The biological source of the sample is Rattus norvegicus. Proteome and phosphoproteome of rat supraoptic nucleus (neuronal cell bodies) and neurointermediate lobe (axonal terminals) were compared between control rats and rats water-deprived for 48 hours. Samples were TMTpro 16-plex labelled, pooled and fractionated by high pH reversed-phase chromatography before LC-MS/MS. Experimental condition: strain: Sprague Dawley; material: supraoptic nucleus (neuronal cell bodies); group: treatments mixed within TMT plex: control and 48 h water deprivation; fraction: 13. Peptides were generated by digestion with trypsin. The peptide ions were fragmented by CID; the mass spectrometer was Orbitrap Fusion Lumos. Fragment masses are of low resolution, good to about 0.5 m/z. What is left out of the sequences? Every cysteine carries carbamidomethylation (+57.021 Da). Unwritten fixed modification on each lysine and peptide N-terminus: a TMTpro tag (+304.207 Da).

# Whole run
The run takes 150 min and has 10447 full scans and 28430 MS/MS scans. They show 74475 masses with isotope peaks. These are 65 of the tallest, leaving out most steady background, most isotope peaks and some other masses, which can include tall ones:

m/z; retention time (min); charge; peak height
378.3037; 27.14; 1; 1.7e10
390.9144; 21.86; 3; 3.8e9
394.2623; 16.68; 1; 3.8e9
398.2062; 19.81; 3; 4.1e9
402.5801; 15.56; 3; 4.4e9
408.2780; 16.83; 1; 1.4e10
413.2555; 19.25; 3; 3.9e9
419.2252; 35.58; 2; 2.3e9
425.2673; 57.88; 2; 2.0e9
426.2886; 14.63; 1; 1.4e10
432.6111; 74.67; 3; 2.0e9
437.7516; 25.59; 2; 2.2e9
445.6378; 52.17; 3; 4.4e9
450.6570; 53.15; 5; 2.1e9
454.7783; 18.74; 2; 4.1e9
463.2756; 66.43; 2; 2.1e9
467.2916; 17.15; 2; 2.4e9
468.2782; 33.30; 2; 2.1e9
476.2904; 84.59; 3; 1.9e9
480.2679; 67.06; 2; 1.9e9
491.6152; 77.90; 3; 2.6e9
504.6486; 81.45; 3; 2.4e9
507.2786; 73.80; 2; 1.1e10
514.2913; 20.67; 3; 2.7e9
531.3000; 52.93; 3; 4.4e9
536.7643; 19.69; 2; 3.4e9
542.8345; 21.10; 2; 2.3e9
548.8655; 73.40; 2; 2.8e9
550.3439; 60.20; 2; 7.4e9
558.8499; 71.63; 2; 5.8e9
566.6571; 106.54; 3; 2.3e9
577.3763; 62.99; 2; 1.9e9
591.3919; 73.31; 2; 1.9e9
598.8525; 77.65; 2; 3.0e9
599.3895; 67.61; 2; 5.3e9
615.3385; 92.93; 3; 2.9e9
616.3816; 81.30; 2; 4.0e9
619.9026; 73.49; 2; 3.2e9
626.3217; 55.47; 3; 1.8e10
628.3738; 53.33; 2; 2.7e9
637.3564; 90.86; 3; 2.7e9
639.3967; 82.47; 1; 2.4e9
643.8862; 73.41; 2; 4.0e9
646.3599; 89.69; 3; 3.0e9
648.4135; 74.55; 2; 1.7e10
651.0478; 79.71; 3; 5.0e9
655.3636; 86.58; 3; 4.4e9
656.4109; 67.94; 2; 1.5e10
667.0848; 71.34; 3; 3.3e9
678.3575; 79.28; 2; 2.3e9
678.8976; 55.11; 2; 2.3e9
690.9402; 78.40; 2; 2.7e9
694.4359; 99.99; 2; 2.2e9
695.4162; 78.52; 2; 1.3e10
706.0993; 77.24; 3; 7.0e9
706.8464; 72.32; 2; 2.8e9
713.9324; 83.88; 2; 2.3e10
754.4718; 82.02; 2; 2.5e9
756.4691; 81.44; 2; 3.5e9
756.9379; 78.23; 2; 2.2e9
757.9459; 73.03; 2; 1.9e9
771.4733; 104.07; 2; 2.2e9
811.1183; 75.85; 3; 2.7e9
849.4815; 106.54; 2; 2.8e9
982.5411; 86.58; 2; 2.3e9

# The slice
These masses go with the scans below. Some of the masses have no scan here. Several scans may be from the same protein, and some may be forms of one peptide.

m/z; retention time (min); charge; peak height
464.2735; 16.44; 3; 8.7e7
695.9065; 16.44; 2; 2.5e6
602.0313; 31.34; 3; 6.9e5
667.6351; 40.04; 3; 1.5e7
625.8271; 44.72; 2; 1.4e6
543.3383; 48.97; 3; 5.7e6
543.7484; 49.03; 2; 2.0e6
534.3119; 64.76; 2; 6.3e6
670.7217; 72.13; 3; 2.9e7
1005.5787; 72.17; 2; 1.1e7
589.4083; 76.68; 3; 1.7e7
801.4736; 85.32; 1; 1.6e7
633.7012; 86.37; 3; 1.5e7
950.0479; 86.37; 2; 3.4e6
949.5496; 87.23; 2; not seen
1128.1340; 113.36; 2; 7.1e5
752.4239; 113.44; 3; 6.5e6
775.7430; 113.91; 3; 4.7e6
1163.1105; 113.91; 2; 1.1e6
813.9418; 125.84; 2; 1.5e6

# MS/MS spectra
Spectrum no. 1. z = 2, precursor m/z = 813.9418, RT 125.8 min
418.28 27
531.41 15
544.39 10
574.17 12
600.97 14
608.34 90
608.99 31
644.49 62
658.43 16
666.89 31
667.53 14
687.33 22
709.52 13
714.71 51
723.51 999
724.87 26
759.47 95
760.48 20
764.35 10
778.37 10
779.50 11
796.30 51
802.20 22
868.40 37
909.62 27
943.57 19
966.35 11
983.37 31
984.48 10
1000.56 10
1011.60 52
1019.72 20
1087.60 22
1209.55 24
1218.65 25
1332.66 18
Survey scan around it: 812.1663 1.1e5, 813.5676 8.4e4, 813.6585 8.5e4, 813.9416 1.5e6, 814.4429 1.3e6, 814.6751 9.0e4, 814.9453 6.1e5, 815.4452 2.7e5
Candidates:
1. IILDPSGSMNIY | 0.99
Matched peaks:
- y8, 868.40
- y9 +D, 983.37
- y11 +IL, 1209.55
- b1 +I, 418.28
- b2 +I, 531.41
- b3 +L, 644.49
- b4 +D, 759.47
- b6 +PS, 943.57
- b7 +G, 1000.56
- b8 +S, 1087.60
- b9 +M, 1218.65
- b10 +N, 1332.66
- b4 iso1, 760.48
- y9 iso1, 984.48

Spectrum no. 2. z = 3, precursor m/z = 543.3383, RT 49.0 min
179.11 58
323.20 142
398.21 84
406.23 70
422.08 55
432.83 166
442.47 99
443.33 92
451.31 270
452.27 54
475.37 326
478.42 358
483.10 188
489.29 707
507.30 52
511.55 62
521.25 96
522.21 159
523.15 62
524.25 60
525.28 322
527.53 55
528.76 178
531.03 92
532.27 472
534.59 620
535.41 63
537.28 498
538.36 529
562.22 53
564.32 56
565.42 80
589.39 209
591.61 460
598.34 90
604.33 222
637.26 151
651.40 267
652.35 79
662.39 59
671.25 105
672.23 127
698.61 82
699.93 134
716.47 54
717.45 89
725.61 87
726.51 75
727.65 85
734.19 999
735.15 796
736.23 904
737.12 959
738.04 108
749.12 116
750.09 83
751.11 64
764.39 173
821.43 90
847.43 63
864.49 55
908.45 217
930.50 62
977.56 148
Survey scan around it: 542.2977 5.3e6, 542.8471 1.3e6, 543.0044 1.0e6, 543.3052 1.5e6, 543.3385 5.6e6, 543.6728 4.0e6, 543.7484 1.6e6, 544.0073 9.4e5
Candidates:
1. RGTSTGIISK | 0.98
Matched peaks:
- y1 +K, 451.31
- y2 +S, 538.36
- y3 +I, 651.40
- y4 +I, 764.39
- y5 +G, 821.43
- b6, 864.49
- b6++, 432.83
- b7 +I, 977.56
- b7++, 489.29
- b9++ +IS, 589.39
- b6-NH3, 847.43
- y1 iso1, 452.27
- y3 iso1, 652.35

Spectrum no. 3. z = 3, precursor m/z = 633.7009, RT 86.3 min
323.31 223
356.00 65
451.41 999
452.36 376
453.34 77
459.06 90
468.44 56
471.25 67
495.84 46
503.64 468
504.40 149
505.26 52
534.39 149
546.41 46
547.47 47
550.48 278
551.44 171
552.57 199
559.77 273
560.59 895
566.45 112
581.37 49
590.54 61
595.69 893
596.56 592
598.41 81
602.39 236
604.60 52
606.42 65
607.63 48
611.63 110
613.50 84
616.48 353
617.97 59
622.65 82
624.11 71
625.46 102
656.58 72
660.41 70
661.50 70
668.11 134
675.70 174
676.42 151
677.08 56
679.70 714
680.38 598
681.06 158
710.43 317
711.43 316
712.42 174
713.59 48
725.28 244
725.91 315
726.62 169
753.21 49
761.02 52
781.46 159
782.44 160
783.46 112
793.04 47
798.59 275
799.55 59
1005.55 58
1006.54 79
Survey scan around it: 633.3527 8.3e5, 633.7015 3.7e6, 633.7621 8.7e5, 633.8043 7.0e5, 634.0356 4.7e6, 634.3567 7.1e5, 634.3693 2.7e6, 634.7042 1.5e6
Candidates:
1. QLTESAAIACVK | 0.90
Matched peaks:
- y1 +K, 451.41
- y2 +V, 550.48
- y3 +C, 710.43
- y4 +A, 781.46
- b2 +QL, 546.41
- b7, 1005.55
- b7++, 503.64
- b8++ +I, 559.77
- b9++ +A, 595.69
- b10++ +C, 675.70
- b6-H2O++, 459.06
- b11++ or y11-H2O++, 725.28
- y1 iso1, 452.36

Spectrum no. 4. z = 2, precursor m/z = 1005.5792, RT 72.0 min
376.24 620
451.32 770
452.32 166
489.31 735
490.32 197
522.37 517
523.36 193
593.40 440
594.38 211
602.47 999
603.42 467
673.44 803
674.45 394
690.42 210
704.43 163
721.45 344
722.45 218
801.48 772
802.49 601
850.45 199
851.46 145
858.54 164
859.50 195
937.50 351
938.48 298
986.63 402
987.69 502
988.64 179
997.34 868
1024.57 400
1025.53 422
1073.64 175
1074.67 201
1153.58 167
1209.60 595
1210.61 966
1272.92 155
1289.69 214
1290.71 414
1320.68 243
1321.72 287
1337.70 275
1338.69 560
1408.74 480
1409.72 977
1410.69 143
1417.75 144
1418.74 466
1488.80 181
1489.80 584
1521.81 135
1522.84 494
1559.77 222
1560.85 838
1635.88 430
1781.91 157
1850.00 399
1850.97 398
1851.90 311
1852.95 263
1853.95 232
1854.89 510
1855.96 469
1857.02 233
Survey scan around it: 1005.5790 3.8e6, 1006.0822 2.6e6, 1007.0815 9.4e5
Candidates:
1. ALLAQGQSSEQAAK | 0.99
Matched peaks:
- y1 +K, 451.32
- y2 +A, 522.37
- y3 +A, 593.40
- y4 +Q, 721.45
- y5 +E, 850.45
- y6 +S, 937.50
- y7 +S, 1024.57
- y9 +GQ, 1209.60
- y10 +Q, 1337.70
- y11 +A, 1408.74
- y12 +L, 1521.81
- b1 +A, 376.24
- b2 +L, 489.31
- b3 +L, 602.47
- b4 +A, 673.44
- b5 +Q, 801.48
- b6 +G, 858.54
- b7 +Q, 986.63
- b8 +S, 1073.64
- b10 +SE, 1289.69
- b11 +Q, 1417.75
- b12 +A, 1488.80
- b13 +A, 1559.77
- y4-NH3, 704.43
- y10-NH3, 1320.68
- y1 iso1, 452.32
- b2 iso1, 490.32
- y2 iso1, 523.36
- y3 iso1, 594.38
- b3 iso1, 603.42
- b4 iso1, 674.45

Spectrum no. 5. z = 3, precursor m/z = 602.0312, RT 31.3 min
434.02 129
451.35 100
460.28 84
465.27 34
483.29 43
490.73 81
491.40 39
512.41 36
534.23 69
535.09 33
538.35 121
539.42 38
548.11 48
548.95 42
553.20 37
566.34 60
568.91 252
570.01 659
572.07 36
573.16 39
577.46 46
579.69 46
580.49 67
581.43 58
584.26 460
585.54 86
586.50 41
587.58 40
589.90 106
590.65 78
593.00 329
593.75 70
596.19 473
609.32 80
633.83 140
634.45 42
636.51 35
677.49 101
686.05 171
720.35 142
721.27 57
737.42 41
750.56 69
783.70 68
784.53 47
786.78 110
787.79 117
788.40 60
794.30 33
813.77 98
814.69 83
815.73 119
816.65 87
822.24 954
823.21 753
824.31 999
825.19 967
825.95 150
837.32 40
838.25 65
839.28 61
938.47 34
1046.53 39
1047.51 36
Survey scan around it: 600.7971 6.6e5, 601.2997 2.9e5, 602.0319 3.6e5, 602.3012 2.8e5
Candidates:
1. EKNSQASK | 0.98
Matched peaks:
- y1 +K, 451.35
- y2 +S, 538.35
- y3 +A, 609.32
- y4 +Q, 737.42
- y5 +S, 824.31
- y6 +N, 938.47
- y7++ +K, 686.05
- b3++ +EKN, 490.73
- b4++ +S, 534.23
- b6++ +QA, 633.83
- b7++ +S, 677.49
- y4-NH3, 720.35
- b1 or b2++, 434.02
- prec-H2O+++, 596.19
- y2 iso1, 539.42
- y4-NH3 iso1, 721.27

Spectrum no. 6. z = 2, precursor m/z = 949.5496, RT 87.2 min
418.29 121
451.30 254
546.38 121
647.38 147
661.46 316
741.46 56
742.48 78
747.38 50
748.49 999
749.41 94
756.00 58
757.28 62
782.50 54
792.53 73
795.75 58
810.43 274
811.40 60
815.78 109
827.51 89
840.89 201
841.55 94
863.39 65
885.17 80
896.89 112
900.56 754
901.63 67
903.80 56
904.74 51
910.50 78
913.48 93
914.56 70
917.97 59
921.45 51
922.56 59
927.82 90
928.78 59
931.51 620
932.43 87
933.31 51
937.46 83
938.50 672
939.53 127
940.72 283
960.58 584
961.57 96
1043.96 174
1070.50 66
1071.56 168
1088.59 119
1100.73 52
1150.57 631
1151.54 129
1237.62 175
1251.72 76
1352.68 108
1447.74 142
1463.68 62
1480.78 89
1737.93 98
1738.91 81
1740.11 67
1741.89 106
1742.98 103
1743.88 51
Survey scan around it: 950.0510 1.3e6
Candidates:
1. LQTYQPDSPLK | 0.99
Matched peaks:
- y1 +K, 451.30
- y3 +PL, 661.46
- y4 +S, 748.49
- y5 +D, 863.39
- y6 +P, 960.58
- y7 +Q, 1088.59
- y8 +Y, 1251.72
- y9 +T, 1352.68
- y10 +Q, 1480.78
- b1 +L, 418.29
- b2 +Q, 546.38
- b3 +T, 647.38
- b4 +Y, 810.43
- b5 +Q, 938.50
- b7 +PD, 1150.57
- b8 +S, 1237.62
- b10 +PL, 1447.74
- y7-H2O, 1070.50
- y7-NH3, 1071.56
- y10-NH3, 1463.68
- b4-H2O, 792.53
- b5-NH3, 921.45
- a4, 782.50
- a5, 910.50
- prec-H2O++, 940.72
- y4 iso1, 749.41
- b4 iso1, 811.40
- b5 iso1, 939.53
- y6 iso1, 961.57
- b7 iso1, 1151.54

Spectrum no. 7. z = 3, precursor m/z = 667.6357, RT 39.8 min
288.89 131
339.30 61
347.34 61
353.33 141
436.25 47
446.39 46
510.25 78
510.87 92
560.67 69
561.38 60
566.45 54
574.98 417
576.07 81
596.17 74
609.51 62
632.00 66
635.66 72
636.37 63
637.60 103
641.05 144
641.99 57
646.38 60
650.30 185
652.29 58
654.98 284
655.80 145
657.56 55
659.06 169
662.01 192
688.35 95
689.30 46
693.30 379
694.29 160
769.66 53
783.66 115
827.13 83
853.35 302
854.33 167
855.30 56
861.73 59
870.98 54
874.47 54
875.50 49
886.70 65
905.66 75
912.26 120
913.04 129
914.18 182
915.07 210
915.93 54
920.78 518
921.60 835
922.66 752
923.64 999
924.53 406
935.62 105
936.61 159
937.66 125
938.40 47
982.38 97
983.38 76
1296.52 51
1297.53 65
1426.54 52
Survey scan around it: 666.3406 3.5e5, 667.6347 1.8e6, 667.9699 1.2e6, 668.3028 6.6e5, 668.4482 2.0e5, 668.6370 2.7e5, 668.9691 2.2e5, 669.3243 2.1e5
Candidates:
1. RDEWQECPCSSSR | 0.99
Matched peaks:
- y4, 436.25
- y5 +C, 596.17
- y6 +P, 693.30
- y6++, 347.34
- y7 +C, 853.35
- y8 +E, 982.38
- y10 +WQ, 1296.52
- b2++ +RD, 288.89
- b3++ +E, 353.33
- b4++ +W, 446.39
- b5++ +Q, 510.25
- b6++ +E, 574.98
- b7++ +C, 654.98
- b9++ +PC, 783.66
- b10++ +S, 827.13
- b12++ +SS, 914.18
- b3-NH3, 688.35
- b4-NH3, 874.47
- prec-H2O+++, 662.01
- b3-NH3 iso1, 689.30
- y6 iso1, 694.29
- y7 iso1, 854.33
- y8 iso1, 983.38

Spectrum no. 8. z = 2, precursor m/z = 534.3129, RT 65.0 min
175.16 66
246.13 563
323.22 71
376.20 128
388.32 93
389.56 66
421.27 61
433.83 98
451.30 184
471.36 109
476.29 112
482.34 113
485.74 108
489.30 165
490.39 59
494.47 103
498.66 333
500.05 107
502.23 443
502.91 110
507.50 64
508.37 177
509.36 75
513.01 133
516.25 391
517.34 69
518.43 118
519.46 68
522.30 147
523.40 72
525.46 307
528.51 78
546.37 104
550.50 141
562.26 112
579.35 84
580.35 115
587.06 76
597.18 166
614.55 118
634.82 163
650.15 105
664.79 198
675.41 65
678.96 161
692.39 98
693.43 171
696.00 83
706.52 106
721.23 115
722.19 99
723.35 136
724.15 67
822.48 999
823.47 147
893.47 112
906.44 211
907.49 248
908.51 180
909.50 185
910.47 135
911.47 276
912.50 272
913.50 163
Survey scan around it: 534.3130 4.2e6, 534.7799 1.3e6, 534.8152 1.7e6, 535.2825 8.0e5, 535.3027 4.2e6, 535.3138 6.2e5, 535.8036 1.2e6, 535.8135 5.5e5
Candidates:
1. ALGFEAR | 0.98
Matched peaks:
- y1 +R, 175.16
- y2 +A, 246.13
- y4 +FE, 522.30
- y5 +G, 579.35
- y6 +L, 692.39
- b1 +A, 376.20
- b2 +L, 489.30
- b3 +G, 546.37
- b4 +F, 693.43
- b5 +E, 822.48
- b6 +A, 893.47
- y5-NH3, 562.26
- b2-H2O, 471.36
- a3, 518.43
- prec-H2O++, 525.46
- b2 iso1, 490.39
- b5 iso1, 823.47

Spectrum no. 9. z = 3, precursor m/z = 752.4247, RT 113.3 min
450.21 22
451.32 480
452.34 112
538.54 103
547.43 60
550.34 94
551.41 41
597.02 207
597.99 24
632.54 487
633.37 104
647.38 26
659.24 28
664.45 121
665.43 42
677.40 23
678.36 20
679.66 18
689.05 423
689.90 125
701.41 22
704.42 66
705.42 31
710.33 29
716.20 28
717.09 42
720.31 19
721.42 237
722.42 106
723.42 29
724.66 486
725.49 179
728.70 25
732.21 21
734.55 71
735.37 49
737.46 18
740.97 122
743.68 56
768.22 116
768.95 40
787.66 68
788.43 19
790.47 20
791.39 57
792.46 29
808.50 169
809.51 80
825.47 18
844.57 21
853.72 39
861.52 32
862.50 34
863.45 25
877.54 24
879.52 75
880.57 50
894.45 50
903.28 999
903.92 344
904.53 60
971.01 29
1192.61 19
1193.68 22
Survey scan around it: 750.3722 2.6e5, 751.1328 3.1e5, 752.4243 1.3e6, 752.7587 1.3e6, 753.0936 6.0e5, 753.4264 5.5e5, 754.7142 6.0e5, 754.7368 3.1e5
Candidates:
1. AEVMADTAVALASGNVK | 0.99
Matched peaks:
- y1 +K, 451.32
- y2 +V, 550.34
- y3 +N, 664.45
- y4 +G, 721.42
- y5 +S, 808.50
- y6 +A, 879.52
- b8++, 547.43
- b9 +V, 1192.61
- b9++, 597.02
- b10++ +A, 632.54
- b11++ +L, 689.05
- b12++ +A, 724.66
- b13++ +S, 768.22
- b16++ +GNV, 903.28
- y3-NH3, 647.38
- y4-NH3, 704.42
- y6-H2O, 861.52
- y6-NH3, 862.50
- b8-H2O++, 538.54
- y1 iso1, 452.34
- y2 iso1, 551.41
- y3 iso1, 665.43
- y4-NH3 iso1, 705.42
- y4 iso1, 722.42
- y5 iso1, 809.51
- y6 iso1, 880.57

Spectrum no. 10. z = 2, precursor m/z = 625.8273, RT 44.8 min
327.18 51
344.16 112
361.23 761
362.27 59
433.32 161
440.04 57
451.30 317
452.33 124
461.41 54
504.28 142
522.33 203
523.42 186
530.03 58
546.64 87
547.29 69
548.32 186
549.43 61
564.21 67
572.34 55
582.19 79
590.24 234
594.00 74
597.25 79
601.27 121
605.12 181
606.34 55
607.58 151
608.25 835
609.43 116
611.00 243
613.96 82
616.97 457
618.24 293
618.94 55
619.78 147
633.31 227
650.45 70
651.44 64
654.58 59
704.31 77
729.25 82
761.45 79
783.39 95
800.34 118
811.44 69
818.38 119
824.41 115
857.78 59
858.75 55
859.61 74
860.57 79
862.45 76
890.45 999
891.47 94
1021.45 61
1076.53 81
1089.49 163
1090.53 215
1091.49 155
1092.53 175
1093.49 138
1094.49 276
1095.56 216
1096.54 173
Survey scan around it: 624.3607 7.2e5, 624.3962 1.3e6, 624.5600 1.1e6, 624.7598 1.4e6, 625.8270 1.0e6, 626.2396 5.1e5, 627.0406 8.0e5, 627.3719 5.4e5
Candidates:
1. QAEAGEWR | 0.99
Matched peaks:
- y2 +WR, 361.23
- y4 +GE, 547.29
- y5 +A, 618.24
- y7 +AE, 818.38
- b1 +Q, 433.32
- b2 +A, 504.28
- b3 +E, 633.31
- b4 +A, 704.31
- b5 +G, 761.45
- b6 +E, 890.45
- b7 +W, 1076.53
- y2-NH3, 344.16
- y5-NH3, 601.27
- y7-H2O, 800.34
- a6, 862.45
- prec-H2O++, 616.97
- y2 iso1, 362.27
- b6 iso1, 891.47

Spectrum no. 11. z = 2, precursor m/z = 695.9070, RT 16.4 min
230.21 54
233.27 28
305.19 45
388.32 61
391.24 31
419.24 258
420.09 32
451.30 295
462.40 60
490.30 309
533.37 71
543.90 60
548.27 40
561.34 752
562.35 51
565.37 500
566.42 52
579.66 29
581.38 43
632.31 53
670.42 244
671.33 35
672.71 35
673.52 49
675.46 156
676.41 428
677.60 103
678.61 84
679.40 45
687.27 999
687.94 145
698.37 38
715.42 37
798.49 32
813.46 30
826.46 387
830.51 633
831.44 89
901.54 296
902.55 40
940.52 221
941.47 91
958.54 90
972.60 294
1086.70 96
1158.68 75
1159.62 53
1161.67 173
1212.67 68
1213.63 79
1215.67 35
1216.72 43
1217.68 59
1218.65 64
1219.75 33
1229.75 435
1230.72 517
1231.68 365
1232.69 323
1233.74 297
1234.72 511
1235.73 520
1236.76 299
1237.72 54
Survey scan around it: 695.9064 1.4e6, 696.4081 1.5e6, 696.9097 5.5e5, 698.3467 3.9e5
Candidates:
1. NAAHQNK | 0.99
Matched peaks:
- y1 +K, 451.30
- y2 +N, 565.37
- y4 +HQ, 830.51
- y5 +A, 901.54
- y6 +A, 972.60
- b1 +N, 419.24
- b2 +A, 490.30
- b3 +A, 561.34
- b4 +H, 698.37
- b5 +Q, 826.46
- b6 +N, 940.52
- y2-NH3, 548.27
- y3-H2O, 675.46
- y3-NH3, 676.41
- y4-NH3, 813.46
- a1, 391.24
- a2, 462.40
- a3, 533.37
- a4, 670.42
- a5, 798.49
- prec-H2O++, 687.27
- b1 iso1, 420.09
- b3 iso1, 562.35
- y2 iso1, 566.42
- y3-NH3 iso1, 677.60
- y4 iso1, 831.44
- y5 iso1, 902.55
- b6 iso1, 941.47

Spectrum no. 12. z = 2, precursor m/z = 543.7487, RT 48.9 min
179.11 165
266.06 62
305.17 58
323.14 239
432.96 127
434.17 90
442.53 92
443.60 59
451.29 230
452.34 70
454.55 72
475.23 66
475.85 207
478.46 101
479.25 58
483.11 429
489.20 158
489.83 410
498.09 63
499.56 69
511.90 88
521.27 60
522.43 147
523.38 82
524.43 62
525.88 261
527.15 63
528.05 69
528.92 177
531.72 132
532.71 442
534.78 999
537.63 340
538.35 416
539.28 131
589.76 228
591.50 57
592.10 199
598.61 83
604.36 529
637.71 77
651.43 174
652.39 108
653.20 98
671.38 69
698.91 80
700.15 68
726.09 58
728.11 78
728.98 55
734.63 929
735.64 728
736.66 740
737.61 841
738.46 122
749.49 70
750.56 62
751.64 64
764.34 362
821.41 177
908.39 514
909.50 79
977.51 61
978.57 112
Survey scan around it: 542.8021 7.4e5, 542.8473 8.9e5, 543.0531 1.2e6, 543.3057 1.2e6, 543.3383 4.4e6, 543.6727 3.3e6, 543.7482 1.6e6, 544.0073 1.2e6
Candidates:
1. EGICGSC | 0.95
Matched peaks:
- y1 +C, 179.11
- y2 +S, 266.06
- y3 +G, 323.14
- y4 +C, 483.11
- y6 +GI, 653.20
- b3 +EGI, 604.36
- b4 +C, 764.34
- b5 +G, 821.41
- b6 +S, 908.39
- y3-H2O, 305.17
- prec-H2O++, 534.78
- b6 iso1, 909.50

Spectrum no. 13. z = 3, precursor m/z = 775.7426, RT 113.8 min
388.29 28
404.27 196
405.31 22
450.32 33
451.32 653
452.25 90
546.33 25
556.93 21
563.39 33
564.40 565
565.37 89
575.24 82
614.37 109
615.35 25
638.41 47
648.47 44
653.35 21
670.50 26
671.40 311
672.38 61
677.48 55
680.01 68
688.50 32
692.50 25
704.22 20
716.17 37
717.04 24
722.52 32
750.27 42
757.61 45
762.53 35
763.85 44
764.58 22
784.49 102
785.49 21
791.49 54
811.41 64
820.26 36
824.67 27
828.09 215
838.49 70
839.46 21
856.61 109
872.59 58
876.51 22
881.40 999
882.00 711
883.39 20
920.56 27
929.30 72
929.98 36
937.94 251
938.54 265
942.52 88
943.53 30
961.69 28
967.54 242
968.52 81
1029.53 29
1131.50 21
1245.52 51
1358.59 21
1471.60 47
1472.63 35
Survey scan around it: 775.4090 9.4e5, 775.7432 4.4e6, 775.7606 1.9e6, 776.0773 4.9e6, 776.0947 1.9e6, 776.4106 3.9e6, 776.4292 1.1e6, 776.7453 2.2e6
Candidates:
1. VPFYMSTDCENLLK | 0.99
Matched peaks:
- y1 +K, 451.32
- y2 +L, 564.40
- y3 +L, 677.48
- y4 +N, 791.49
- y5 +E, 920.56
- y9++, 692.50
- y13++, 961.69
- b1 +V, 404.27
- b3 +PF, 648.47
- b4 +Y, 811.41
- b5 +M, 942.52
- b6 +S, 1029.53
- b8 +TD, 1245.52
- b12++, 881.40
- b13++ +L, 937.94
- b8-H2O++, 614.37
- b1 iso1, 405.31
- y1 iso1, 452.25
- y2 iso1, 565.37
- b5 iso1, 943.53

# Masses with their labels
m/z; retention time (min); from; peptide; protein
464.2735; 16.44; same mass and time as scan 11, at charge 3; NAAHQNK; Hdac6
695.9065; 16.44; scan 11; NAAHQNK; Hdac6
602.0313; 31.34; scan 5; EKNSQASK; Anapc1
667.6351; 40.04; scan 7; RDEWQECPCSSSR; Kbtbd11
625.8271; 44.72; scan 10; QAEAGEWR; Kbtbd11
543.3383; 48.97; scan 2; RGTSTGIISK; Mark1
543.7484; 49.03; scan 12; EGICGSC; Sdhb
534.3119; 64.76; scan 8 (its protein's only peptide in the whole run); ALGFEAR; Ngly1 (rests on one peptide)
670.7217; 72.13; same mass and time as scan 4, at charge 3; ALLAQGQSSEQAAK; Hdac6
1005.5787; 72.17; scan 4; ALLAQGQSSEQAAK; Hdac6
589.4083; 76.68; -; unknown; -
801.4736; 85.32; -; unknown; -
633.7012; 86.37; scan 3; QLTESAAIACVK; Nf1
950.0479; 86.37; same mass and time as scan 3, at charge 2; QLTESAAIACVK; Nf1
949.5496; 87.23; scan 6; LQTYQPDSPLK; Ralgapa1
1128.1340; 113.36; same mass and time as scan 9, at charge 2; AEVMADTAVALASGNVK; Nf1
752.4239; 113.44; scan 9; AEVMADTAVALASGNVK; Nf1
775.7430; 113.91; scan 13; VPFYMSTDCENLLK; Mark1
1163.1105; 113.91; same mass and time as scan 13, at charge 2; VPFYMSTDCENLLK; Mark1
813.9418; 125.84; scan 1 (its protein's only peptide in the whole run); IILDPSGSMNIY; Complement C2 (Q7TP05) (rests on one peptide)

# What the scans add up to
- Scans 2 and 13: 2 peptides of Serine/threonine-protein kinase MARK1 (Mark1, O08678). These scans cover residues 276-289 and 646-655 of its 793 residues.
- Scans 3 and 9: 2 peptides of Neurofibromin (Nf1, P97526). These scans cover residues 315-326 and 2009-2025 of its 2820 residues.
- Scans 4 and 11: 2 peptides of Protein deacetylase HDAC6 (Hdac6, A0A8I6GM68). These scans cover residues 933-946 and 1168-1174 of its 1183 residues.
- Scans 7 and 10: 2 peptides of Kelch repeat and BTB domain containing 11 (Kbtbd11, D4A5J1). These scans cover residues 337-344 and 483-495 of its 633 residues.